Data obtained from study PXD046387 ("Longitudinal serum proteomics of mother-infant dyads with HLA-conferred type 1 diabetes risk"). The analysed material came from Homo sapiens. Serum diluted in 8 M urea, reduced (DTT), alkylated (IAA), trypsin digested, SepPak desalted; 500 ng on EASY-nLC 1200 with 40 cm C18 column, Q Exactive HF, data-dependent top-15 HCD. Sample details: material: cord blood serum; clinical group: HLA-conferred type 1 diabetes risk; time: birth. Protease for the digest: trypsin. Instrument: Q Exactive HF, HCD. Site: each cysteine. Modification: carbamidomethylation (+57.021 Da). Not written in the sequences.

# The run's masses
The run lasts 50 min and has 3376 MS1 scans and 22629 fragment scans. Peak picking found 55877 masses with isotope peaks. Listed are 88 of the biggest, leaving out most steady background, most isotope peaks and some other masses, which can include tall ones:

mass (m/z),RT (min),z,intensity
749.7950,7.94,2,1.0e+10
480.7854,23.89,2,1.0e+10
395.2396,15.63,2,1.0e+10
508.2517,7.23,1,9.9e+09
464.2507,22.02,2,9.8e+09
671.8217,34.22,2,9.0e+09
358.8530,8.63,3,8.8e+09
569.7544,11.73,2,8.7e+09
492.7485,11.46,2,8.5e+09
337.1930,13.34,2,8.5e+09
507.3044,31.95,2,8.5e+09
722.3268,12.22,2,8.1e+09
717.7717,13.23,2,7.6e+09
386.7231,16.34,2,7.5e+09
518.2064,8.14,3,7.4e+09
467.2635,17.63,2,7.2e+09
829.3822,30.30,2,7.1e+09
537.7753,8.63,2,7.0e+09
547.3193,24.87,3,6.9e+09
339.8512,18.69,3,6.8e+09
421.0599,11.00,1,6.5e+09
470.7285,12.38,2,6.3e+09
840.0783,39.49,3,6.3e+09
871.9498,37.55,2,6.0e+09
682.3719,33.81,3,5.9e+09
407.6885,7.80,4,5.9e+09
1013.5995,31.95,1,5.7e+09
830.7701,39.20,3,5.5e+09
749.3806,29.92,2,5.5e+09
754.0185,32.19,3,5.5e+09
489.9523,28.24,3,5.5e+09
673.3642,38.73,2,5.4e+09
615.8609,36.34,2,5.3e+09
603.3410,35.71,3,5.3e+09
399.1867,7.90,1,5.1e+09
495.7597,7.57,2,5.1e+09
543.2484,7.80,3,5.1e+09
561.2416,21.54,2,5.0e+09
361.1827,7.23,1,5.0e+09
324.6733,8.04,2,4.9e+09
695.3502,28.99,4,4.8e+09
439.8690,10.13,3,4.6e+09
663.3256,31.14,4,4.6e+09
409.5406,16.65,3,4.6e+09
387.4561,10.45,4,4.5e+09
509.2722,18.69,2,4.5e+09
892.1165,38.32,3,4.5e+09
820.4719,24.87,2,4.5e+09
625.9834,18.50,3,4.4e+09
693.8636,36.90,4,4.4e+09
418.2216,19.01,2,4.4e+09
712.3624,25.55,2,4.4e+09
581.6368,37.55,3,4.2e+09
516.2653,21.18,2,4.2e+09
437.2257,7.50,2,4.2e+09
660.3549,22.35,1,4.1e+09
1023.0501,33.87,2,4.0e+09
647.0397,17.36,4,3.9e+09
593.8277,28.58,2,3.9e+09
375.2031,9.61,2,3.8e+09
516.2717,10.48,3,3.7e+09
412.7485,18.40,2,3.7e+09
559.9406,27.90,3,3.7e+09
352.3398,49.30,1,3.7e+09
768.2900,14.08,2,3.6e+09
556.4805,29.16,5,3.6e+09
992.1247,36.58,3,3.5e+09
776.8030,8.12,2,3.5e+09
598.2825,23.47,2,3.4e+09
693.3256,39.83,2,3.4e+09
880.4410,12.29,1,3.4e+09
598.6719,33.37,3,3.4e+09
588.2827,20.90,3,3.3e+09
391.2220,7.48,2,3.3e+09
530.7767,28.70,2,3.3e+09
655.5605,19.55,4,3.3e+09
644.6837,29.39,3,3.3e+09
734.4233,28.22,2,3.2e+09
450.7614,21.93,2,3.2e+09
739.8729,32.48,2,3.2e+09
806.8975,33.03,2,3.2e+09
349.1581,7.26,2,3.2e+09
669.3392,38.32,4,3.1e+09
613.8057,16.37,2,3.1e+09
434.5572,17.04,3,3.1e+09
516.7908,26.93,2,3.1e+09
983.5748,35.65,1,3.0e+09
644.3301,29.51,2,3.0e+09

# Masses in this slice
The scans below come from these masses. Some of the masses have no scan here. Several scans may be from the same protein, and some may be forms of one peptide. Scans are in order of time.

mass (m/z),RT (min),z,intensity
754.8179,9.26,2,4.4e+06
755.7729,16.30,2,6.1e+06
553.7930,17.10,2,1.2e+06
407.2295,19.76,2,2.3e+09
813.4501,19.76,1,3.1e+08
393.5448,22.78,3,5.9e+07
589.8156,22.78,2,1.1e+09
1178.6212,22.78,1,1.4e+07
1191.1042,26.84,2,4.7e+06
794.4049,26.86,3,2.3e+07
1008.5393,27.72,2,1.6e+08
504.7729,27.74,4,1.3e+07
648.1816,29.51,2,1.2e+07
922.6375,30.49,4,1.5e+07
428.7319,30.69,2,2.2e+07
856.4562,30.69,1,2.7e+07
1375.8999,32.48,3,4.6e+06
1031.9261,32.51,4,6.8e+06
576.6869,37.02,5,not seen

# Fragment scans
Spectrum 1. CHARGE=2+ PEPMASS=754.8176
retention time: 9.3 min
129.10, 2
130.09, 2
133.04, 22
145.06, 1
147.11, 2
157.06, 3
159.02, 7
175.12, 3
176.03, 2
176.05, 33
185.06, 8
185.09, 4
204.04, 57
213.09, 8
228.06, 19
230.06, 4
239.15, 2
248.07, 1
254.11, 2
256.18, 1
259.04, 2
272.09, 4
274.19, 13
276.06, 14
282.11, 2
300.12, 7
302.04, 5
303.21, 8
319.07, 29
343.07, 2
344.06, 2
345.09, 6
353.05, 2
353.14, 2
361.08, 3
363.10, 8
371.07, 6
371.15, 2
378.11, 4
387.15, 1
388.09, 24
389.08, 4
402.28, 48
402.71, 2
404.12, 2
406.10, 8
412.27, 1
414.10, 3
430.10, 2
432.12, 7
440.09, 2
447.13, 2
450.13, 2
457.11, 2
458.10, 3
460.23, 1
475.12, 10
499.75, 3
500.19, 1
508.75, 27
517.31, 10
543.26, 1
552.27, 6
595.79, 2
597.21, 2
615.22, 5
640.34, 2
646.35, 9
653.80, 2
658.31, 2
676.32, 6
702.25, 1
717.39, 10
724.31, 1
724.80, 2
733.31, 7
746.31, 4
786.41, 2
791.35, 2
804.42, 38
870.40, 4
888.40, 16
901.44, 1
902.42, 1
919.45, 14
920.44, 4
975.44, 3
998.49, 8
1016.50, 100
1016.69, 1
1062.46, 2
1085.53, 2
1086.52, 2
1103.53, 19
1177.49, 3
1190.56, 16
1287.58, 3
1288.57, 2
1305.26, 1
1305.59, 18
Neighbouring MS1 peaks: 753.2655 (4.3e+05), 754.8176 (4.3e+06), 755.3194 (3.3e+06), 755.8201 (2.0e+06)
Top candidate: (+43.01)-CDSSPDSAEDVRK
ID confidence: highly likely
Source protein: Alpha-2-HS-glycoprotein (AHSG, P02765)
Peak identities:
147.11 → y1+
303.21 → y2+
402.28 → y3+
517.31 → y4+
646.35 → y5+
717.39 → y6+
804.42 → y7+
402.71 → y7++
919.45 → y8+
460.23 → y8++
1016.50 → y9+
508.75 → y9++
1103.53 → y10+
552.27 → y10++
1190.56 → y11+
595.79 → y11++
1305.59 → y12+
204.04 → b1+
319.07 → b2+
406.10 → b3+
129.10 → y1-H2O+
130.09 → y1-NH3+
786.41 → y7-H2O+
901.44 → y8-H2O+
902.42 → y8-NH3+
998.49 → y9-H2O+
499.75 → y9-H2O++
1085.53 → y10-H2O+
543.26 → y10-H2O++
1287.58 → y12-H2O+
1288.57 → y12-NH3+
388.09 → b3-H2O+
475.12 → b4-H2O+
176.05 → a1+
378.11 → a3+
746.31 → p-NH3++
185.09 → internal-SP
213.09 → internal-PD
256.18 → internal-VR
282.11 → internal-SPD-H2O
300.12 → internal-SPD
371.15 → internal-PDSA
387.15 → internal-DSSP
615.22 → internal-PDSAED
133.04 → immonium C(cam)
1086.52 → y10-H2O+ iso1

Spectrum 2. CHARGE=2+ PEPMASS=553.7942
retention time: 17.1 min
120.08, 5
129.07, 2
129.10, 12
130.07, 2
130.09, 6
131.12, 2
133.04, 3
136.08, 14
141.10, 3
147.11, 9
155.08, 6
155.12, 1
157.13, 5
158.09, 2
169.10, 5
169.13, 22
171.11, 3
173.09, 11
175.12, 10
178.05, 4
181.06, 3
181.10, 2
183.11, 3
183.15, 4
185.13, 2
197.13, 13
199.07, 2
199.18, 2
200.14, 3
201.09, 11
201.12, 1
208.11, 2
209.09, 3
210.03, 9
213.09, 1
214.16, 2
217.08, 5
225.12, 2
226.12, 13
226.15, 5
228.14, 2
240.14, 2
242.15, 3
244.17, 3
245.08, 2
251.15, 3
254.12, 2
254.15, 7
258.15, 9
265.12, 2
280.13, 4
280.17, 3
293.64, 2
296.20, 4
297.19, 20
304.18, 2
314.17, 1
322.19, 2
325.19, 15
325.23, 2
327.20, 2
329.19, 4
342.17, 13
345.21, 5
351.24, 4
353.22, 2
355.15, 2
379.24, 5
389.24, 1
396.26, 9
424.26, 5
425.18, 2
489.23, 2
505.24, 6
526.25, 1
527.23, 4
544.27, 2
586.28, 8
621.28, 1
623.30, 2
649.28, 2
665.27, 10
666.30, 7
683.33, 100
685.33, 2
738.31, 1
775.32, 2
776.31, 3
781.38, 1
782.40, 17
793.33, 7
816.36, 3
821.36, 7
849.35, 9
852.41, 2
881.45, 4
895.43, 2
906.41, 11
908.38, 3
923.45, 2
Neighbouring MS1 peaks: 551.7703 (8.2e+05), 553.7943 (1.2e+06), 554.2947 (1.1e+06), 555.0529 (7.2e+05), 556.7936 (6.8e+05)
Top candidate: AGPVVPPCPGR
ID confidence: almost certain
Source protein: Alpha-2-HS-glycoprotein (AHSG, P02765)
Peak identities:
175.12 → y1+
329.19 → y3+
489.23 → y4+
586.28 → y5+
293.64 → y5++
683.33 → y6+
342.17 → y6++
782.40 → y7+
129.07 → b2+
226.12 → b3+
325.19 → b4+
424.26 → b5+
158.09 → y1-NH3+
666.30 → y6-NH3+
208.11 → b3-H2O+
297.19 → a4+
396.26 → a5+
254.15 → internal-GPV
296.20 → internal-PVV
353.22 → internal-GPVV
355.15 → internal-PPC
133.04 → immonium C(cam)

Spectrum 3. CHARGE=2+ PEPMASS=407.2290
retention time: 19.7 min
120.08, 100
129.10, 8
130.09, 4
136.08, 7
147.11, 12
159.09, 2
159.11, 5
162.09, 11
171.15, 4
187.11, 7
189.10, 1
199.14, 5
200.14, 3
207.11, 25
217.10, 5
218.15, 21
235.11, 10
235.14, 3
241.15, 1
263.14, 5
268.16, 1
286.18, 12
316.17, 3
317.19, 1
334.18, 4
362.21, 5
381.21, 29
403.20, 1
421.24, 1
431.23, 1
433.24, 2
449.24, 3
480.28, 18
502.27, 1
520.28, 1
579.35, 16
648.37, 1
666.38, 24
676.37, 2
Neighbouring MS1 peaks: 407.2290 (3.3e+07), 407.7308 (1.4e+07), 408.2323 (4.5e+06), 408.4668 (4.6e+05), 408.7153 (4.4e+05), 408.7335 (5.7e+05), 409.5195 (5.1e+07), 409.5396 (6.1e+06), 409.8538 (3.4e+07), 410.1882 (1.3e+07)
Top candidate: FSVVYAK
ID confidence: almost certain
Source protein: Alpha-2-HS-glycoprotein (AHSG, P02765)
Peak identities:
147.11 → y1+
218.15 → y2+
381.21 → y3+
480.28 → y4+
579.35 → y5+
666.38 → y6+
235.11 → b2+
334.18 → b3+
433.24 → b4+
129.10 → y1-H2O+
130.09 → y1-NH3+
200.14 → y2-H2O+
648.37 → y6-H2O+
217.10 → b2-H2O+
316.17 → b3-H2O+
207.11 → a2+
159.11 → internal-SV-CO
171.15 → internal-VV-CO
187.11 → internal-SV
199.14 → internal-VV
235.14 → internal-VY-CO
263.14 → internal-VY
268.16 → internal-SVV-H2O
286.18 → internal-SVV
362.21 → internal-VVY
449.24 → internal-SVVY
120.08 → immonium F
136.08 → immonium Y

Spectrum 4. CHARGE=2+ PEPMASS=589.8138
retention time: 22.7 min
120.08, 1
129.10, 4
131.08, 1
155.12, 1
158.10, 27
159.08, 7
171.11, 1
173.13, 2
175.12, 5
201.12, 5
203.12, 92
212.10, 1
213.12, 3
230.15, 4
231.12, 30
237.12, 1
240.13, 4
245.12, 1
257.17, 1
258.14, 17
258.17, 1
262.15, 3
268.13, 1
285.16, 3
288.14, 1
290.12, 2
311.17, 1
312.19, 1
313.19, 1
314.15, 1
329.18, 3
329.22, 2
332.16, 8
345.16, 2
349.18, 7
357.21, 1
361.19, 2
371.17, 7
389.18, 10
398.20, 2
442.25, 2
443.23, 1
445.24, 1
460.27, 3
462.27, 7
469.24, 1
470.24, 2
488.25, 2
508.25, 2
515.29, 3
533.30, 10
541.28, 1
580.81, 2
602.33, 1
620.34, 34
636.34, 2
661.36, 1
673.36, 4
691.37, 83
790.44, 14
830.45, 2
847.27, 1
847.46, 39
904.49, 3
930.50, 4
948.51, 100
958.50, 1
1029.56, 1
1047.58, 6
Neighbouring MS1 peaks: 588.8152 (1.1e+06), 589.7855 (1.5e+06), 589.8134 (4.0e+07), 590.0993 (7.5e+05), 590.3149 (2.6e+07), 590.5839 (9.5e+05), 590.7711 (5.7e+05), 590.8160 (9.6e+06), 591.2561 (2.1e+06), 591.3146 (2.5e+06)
Top candidate: MVTGVASALSSR
ID confidence: almost certain
Source protein: Hemoglobin subunit gamma-2 (HBG2, P69892) (or a close relative)
Peak identities:
175.12 → y1+
262.15 → y2+
349.18 → y3+
462.27 → y4+
533.30 → y5+
620.34 → y6+
691.37 → y7+
790.44 → y8+
847.46 → y9+
948.51 → y10+
1047.58 → y11+
231.12 → b2+
332.16 → b3+
389.18 → b4+
488.25 → b5+
245.12 → y2-NH3+
445.24 → y4-NH3+
515.29 → y5-H2O+
602.33 → y6-H2O+
673.36 → y7-H2O+
930.50 → y10-H2O+
1029.56 → y11-H2O+
314.15 → b3-H2O+
371.17 → b4-H2O+
470.24 → b5-H2O+
541.28 → b6-H2O+
203.12 → a2+
361.19 → a4+
580.81 → p-H2O++
131.08 → internal-TG-CO
159.08 → internal-TG
171.11 → internal-VA
173.13 → internal-VT-CO
201.12 → internal-VT
240.13 → internal-VTG-H2O
258.14 → internal-VTG
329.18 → internal-TGVA
357.21 → internal-VTGV

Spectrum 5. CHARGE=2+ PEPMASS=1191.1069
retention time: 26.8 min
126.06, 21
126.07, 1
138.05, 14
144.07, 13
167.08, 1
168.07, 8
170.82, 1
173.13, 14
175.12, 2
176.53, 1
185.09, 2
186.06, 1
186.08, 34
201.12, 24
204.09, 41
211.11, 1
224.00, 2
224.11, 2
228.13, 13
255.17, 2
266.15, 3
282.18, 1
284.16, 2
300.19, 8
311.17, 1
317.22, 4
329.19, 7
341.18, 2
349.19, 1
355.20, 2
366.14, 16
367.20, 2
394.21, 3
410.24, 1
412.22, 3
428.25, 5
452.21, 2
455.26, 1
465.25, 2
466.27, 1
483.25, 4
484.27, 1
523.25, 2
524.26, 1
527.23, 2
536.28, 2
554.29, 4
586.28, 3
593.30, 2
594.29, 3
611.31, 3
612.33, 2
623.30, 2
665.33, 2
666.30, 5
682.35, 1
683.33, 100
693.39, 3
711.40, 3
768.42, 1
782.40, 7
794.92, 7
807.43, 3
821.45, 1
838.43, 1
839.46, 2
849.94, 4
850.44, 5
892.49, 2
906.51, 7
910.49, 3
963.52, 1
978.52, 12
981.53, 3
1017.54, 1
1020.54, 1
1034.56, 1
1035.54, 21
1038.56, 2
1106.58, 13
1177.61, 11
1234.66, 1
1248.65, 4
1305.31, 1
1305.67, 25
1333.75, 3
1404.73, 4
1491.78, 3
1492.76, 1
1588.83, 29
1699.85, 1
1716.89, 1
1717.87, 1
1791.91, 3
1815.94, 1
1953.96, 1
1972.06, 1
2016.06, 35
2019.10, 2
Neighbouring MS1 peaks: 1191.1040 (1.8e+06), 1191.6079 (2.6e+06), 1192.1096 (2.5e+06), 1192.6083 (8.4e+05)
Top candidate: TVVQPSVGAAAGPVVPPCPGR with O-linked sugar of composition HexNAc1Hex1 (+365.132 Da) (unlocalised)
ID confidence: highly likely
Source protein: Alpha-2-HS-glycoprotein (AHSG, P02765)
Peak identities:
175.12 → y1+
329.19 → y3+
586.28 → y5+
683.33 → y6+
782.40 → y7+
978.52 → y9+
1035.54 → y10+
1106.58 → y11+
1177.61 → y12+
1248.65 → y13+
1305.67 → y14+
1404.73 → y15+
1491.78 → y16+
1588.83 → y17+
794.92 → y17++
1716.89 → y18+
1815.94 → y19+
201.12 → b2+
300.19 → b3+
428.25 → b4+
711.40 → b7+
768.42 → b8+
839.46 → b9+
910.49 → b10+
981.53 → b11+
1038.56 → b12+
1333.75 → b15+
666.30 → y6-NH3+
1699.85 → y18-NH3+
849.94 → y18-H2O++
850.44 → y18-NH3++
282.18 → b3-H2O+
410.24 → b4-H2O+
693.39 → b7-H2O+
821.45 → b9-H2O+
892.49 → b10-H2O+
963.52 → b11-H2O+
1020.54 → b12-H2O+
173.13 → a2+
138.05 → oxonium HexNAc fragment
144.07 → oxonium HexNAc fragment
168.07 → oxonium HexNAc-2H2O
186.08 → oxonium HexNAc-H2O
204.09 → oxonium HexNAc
366.14 → oxonium HexHexNAc
2016.06 → Y0+
167.08 → internal-PS-H2O
185.09 → internal-PS
228.13 → internal-VQ
266.15 → internal-PSV-H2O
284.16 → internal-PSV
341.18 → internal-PSVG
412.22 → internal-VQPS
483.25 → internal-PSVGAA

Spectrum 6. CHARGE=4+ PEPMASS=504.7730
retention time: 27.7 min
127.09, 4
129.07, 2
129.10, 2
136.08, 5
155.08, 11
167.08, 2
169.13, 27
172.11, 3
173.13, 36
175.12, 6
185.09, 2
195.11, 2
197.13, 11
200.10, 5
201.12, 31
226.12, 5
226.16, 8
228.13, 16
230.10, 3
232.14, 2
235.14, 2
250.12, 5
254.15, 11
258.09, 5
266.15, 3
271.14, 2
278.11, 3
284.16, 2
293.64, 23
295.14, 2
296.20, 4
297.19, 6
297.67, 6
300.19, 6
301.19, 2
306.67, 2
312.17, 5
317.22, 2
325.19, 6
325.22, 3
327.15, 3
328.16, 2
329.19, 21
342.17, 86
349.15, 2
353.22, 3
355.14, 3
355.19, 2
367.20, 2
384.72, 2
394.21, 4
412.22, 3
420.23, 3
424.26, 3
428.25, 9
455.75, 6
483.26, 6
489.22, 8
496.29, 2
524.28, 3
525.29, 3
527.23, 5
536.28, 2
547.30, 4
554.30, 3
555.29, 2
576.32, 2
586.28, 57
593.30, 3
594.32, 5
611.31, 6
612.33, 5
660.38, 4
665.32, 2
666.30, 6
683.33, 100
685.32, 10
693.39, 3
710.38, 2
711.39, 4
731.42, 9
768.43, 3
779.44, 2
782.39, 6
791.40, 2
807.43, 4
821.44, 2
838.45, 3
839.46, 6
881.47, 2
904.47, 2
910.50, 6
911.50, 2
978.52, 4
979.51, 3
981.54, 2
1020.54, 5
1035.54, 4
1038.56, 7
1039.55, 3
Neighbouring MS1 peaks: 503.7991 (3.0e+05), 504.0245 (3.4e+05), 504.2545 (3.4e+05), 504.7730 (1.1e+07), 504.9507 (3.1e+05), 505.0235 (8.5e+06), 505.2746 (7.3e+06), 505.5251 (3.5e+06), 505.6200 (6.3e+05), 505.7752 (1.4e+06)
Compared with scan 2, this peptide measures about 909.49 Da heavier. Recurring here: scan 2's y1+, y3+, y4+, y5+, y5++, y6+, y6++ and y7+. Shifted by that mass: scan 2's b2+ to 1038.56 (b12+ here).
Top candidate: TVVQPSVGAAAGPVVPPCPGR
ID confidence: almost certain
Source protein: Alpha-2-HS-glycoprotein (AHSG, P02765)
Peak identities:
175.12 → y1+
232.14 → y2+
329.19 → y3+
489.22 → y4+
586.28 → y5+
293.64 → y5++
683.33 → y6+
342.17 → y6++
782.39 → y7+
881.47 → y8+
978.52 → y9+
1035.54 → y10+
201.12 → b2+
300.19 → b3+
428.25 → b4+
612.33 → b6+
768.43 → b8+
839.46 → b9+
910.50 → b10+
981.54 → b11+
1038.56 → b12+
312.17 → y3-NH3+
666.30 → y6-NH3+
693.39 → b7-H2O+
1020.54 → b12-H2O+
173.13 → a2+
127.09 → internal-GP-CO
129.07 → internal-GA
155.08 → internal-GP
167.08 → internal-PS-H2O
169.13 → internal-PV-CO
185.09 → internal-PS
195.11 → internal-PP
197.13 → internal-PV
200.10 → internal-GAA
226.12 → internal-QP
228.13 → internal-VQ
230.10 → internal-PC-CO
254.15 → internal-GPV
258.09 → internal-PC
266.15 → internal-PSV-H2O
271.14 → internal-GAAA
284.16 → internal-PSV
296.20 → internal-PVV
325.19 → internal-VQP
353.22 → internal-GPVV
355.14 → internal-PPC
412.22 → internal-VQPS
424.26 → internal-VVQP
483.26 → internal-PSVGAA

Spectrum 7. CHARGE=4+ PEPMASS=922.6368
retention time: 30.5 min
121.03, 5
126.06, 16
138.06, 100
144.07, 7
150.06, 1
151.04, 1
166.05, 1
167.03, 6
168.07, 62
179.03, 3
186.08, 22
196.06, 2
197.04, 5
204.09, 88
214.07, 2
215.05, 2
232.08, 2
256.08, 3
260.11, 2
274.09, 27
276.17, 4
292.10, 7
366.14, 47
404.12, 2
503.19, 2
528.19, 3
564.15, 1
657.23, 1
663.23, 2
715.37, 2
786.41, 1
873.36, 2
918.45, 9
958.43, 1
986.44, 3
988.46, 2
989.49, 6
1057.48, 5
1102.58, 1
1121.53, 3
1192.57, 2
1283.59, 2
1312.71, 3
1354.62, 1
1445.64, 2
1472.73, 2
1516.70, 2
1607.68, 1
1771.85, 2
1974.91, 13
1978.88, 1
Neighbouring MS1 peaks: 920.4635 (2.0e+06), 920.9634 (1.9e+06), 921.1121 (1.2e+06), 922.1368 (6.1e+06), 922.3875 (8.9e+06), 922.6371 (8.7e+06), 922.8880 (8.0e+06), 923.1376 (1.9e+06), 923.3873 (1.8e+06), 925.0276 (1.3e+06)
Top candidate: VCQDCPLLAPLN(+1913.68)DTR at M+2
ID confidence: highly likely
Source protein: Alpha-2-HS-glycoprotein (AHSG, P02765)
Peak identities:
276.17 → y2+
715.37 → y6+
786.41 → y7+
260.11 → b2+
503.19 → b4+
663.23 → b5+
873.36 → b7+
986.44 → b8+
1057.48 → b9+
138.06 → oxonium HexNAc fragment
144.07 → oxonium HexNAc fragment
168.07 → oxonium HexNAc-2H2O
186.08 → oxonium HexNAc-H2O
204.09 → oxonium HexNAc
274.09 → oxonium NeuAc-H2O
292.10 → oxonium NeuAc
366.14 → oxonium HexHexNAc
528.19 → oxonium Hex2HexNAc
657.23 → oxonium HexHexNAcNeuAc
1771.85 → Y0+
1974.91 → Y1+
404.12 → internal-CQD
564.15 → internal-CQDC

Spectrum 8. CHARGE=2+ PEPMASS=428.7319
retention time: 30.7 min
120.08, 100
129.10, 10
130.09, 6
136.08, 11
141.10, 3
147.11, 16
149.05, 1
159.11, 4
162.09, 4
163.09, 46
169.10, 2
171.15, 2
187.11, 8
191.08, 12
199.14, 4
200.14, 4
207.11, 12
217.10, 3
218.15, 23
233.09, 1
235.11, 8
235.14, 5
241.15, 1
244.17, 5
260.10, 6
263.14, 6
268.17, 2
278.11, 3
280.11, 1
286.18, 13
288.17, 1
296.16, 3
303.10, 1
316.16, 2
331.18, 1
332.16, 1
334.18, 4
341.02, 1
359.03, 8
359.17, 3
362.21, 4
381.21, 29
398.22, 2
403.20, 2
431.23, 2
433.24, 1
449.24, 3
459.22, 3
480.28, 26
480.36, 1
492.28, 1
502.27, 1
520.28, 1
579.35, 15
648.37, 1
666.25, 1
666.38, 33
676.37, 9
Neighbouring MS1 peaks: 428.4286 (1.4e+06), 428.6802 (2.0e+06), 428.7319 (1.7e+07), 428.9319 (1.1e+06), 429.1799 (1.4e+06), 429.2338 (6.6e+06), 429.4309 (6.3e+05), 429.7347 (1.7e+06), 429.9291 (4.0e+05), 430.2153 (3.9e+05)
Compared with scan 3, this peptide measures about 43.01 Da heavier. Shared peaks include that scan's y1+, y2+, y3+, y4+, y5+ and y6+. Moved by the same mass: that scan's b2+ to 278.11.
Top candidate: (+43.01)-FSVVYAK
ID confidence: highly likely
Source protein: Alpha-2-HS-glycoprotein (AHSG, P02765)
Peak identities:
147.11 → y1+
218.15 → y2+
381.21 → y3+
480.28 → y4+
579.35 → y5+
666.38 → y6+
191.08 → b1+
278.11 → b2+
129.10 → y1-H2O+
130.09 → y1-NH3+
200.14 → y2-H2O+
648.37 → y6-H2O+
260.10 → b2-H2O+
359.17 → b3-H2O+
163.09 → a1+
159.11 → internal-SV-CO
169.10 → internal-SV-H2O
171.15 → internal-VV-CO
187.11 → internal-SV
199.14 → internal-VV
207.11 → internal-YA-CO
235.11 → internal-YA
235.14 → internal-VY-CO
263.14 → internal-VY
268.17 → internal-SVV-H2O
286.18 → internal-SVV
334.18 → internal-VYA
362.21 → internal-VVY
433.24 → internal-VVYA
449.24 → internal-SVVY
120.08 → immonium F
136.08 → immonium Y

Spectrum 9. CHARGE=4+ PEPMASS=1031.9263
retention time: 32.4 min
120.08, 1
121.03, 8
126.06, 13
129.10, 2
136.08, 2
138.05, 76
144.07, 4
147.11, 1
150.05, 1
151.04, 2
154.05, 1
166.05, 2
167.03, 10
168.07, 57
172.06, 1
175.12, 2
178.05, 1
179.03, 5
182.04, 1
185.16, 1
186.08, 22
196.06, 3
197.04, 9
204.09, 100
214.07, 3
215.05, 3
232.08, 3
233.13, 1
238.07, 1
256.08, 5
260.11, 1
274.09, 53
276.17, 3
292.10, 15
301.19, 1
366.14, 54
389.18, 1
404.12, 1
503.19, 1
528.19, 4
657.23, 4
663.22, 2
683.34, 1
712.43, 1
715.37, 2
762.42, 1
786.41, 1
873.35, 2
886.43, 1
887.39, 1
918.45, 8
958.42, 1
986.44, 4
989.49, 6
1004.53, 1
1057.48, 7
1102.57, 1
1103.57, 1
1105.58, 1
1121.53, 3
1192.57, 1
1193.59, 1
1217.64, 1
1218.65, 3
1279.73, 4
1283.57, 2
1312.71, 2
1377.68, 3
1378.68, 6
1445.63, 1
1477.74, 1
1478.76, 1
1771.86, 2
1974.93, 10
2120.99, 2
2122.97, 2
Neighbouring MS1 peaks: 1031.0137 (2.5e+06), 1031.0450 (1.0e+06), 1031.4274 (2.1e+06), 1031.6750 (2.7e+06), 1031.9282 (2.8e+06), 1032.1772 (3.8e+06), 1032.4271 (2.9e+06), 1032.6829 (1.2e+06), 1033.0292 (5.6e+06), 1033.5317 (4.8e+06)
Top candidate: VCQDCPLLAPLN(+2350.83)DTR at M+2
ID confidence: highly likely
Source protein: Alpha-2-HS-glycoprotein (AHSG, P02765)
Peak identities:
175.12 → y1+
276.17 → y2+
715.37 → y6+
786.41 → y7+
260.11 → b2+
503.19 → b4+
663.22 → b5+
986.44 → b8+
1057.48 → b9+
138.05 → oxonium HexNAc fragment
144.07 → oxonium HexNAc fragment
168.07 → oxonium HexNAc-2H2O
186.08 → oxonium HexNAc-H2O
204.09 → oxonium HexNAc
274.09 → oxonium NeuAc-H2O
292.10 → oxonium NeuAc
366.14 → oxonium HexHexNAc
528.19 → oxonium Hex2HexNAc
657.23 → oxonium HexHexNAcNeuAc
886.43 → Y0++
1771.86 → Y0+
1974.93 → Y1+
2120.99 → Y1+Fuc+
404.12 → internal-CQD

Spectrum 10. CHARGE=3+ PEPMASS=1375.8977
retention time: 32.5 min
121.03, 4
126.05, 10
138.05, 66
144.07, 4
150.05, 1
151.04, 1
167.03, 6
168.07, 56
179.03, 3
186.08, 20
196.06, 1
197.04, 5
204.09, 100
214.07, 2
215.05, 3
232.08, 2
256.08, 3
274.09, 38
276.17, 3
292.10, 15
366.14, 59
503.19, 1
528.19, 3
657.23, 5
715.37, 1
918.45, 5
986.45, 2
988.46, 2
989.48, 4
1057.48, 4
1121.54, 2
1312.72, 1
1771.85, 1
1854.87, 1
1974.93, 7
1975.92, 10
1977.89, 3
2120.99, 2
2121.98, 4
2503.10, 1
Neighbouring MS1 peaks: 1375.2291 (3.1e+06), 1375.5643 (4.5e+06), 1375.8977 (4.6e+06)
Top candidate: VCQDCPLLAPLNDTR with an N-glycan of about 2353 Da, composition not settled, taking the precursor as the M+1 isotope peak
ID confidence: highly likely
Source protein: Alpha-2-HS-glycoprotein (AHSG, P02765)
Peak identities:
276.17 → y2+
715.37 → y6+
503.19 → b4+
986.45 → b8+
1057.48 → b9+
138.05 → oxonium HexNAc fragment
144.07 → oxonium HexNAc fragment
168.07 → oxonium HexNAc-2H2O
186.08 → oxonium HexNAc-H2O
204.09 → oxonium HexNAc
366.14 → oxonium HexHexNAc
528.19 → oxonium Hex2HexNAc
1771.85 → Y0+
1974.93 → Y1+
1975.92 → Y1+ iso1

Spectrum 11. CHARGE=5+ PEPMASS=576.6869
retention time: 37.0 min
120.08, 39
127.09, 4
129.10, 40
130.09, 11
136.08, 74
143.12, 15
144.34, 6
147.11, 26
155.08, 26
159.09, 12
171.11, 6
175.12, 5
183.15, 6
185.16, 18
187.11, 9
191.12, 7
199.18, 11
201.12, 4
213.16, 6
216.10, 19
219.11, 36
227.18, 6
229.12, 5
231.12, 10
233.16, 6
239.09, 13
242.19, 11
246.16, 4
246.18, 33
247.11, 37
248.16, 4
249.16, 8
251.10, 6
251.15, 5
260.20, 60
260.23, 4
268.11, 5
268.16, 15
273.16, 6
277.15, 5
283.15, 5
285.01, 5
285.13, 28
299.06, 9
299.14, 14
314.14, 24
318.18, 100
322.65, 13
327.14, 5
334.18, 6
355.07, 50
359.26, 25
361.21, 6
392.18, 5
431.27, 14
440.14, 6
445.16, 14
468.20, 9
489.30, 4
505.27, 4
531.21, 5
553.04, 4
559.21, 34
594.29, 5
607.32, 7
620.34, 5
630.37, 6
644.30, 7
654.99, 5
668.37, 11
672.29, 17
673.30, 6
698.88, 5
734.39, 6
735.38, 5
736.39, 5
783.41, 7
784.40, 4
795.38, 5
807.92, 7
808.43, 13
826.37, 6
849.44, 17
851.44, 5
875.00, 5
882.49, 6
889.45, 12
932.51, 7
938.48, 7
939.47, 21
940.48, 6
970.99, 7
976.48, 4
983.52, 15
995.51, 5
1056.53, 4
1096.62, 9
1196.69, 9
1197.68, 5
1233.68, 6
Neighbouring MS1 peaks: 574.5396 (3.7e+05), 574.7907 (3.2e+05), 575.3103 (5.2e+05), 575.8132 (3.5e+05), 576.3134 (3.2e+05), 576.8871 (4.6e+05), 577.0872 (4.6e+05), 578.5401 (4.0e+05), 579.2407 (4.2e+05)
Top candidate: FHCNIPGLYYFAYHITVYMKDVK
ID confidence: almost certain
Source protein: Adiponectin (ADIPOQ, Q15848)
Peak identities:
147.11 → y1+
246.18 → y2+
361.21 → y3+
489.30 → y4+
620.34 → y5+
783.41 → y6+
882.49 → y7+
983.52 → y8+
1096.62 → y9+
1233.68 → y10+
698.88 → y11++
734.39 → y12++
807.92 → y13++
889.45 → y14++
970.99 → y15++
285.13 → b2+
445.16 → b3+
559.21 → b4+
672.29 → b5+
826.37 → b7+
939.47 → b8+
129.10 → y1-H2O+
130.09 → y1-NH3+
531.21 → a4+
644.30 → a5+
268.16 → internal-IPG
334.18 → internal-GLY
594.29 → internal-PGLYY
120.08 → immonium F
136.08 → immonium Y
808.43 → y13++ iso1

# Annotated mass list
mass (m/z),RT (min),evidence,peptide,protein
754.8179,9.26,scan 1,(+43.01)-CDSSPDSAEDVRK,AHSG
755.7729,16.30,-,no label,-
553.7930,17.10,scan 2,AGPVVPPCPGR,AHSG
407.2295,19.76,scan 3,FSVVYAK,AHSG
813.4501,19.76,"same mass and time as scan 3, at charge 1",FSVVYAK,AHSG
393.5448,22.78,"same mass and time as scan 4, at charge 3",MVTGVASALSSR,HBG2 (or a close relative)
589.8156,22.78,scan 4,MVTGVASALSSR,HBG2 (or a close relative)
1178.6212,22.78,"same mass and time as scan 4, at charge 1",MVTGVASALSSR,HBG2 (or a close relative)
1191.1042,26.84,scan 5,"TVVQPSVGAAAGPVVPPCPGR, carrying O-linked sugar of composition HexNAc1Hex1 (+365.132 Da) at an undetermined site",AHSG
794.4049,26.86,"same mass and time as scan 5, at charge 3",TVVQPSVGAAAGPVVPPCPGR with O-linked sugar of composition HexNAc1Hex1 (+365.132 Da); the site is not settled,AHSG
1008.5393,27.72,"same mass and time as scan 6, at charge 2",TVVQPSVGAAAGPVVPPCPGR,AHSG
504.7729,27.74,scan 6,TVVQPSVGAAAGPVVPPCPGR,AHSG
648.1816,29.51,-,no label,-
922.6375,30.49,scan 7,VCQDCPLLAPLN(+1913.68)DTR at M+2,AHSG
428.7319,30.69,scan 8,(+43.01)-FSVVYAK,AHSG
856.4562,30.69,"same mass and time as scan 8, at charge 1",(+43.01)-FSVVYAK,AHSG
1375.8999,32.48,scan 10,"VCQDCPLLAPLNDTR plus an N-glycan near 2353 Da; its composition is open, taking the precursor as the M+1 isotope peak",AHSG
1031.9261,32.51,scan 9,VCQDCPLLAPLN(+2350.83)DTR at M+2,AHSG
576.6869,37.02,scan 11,FHCNIPGLYYFAYHITVYMKDVK,ADIPOQ

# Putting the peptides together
- Scans 1, 2, 3, 5, 6, 7, 8, 9 and 10: 5 peptides of Alpha-2-HS-glycoprotein (AHSG, P02765). These scans cover residues 125-159 and 341-361 of its 367 residues.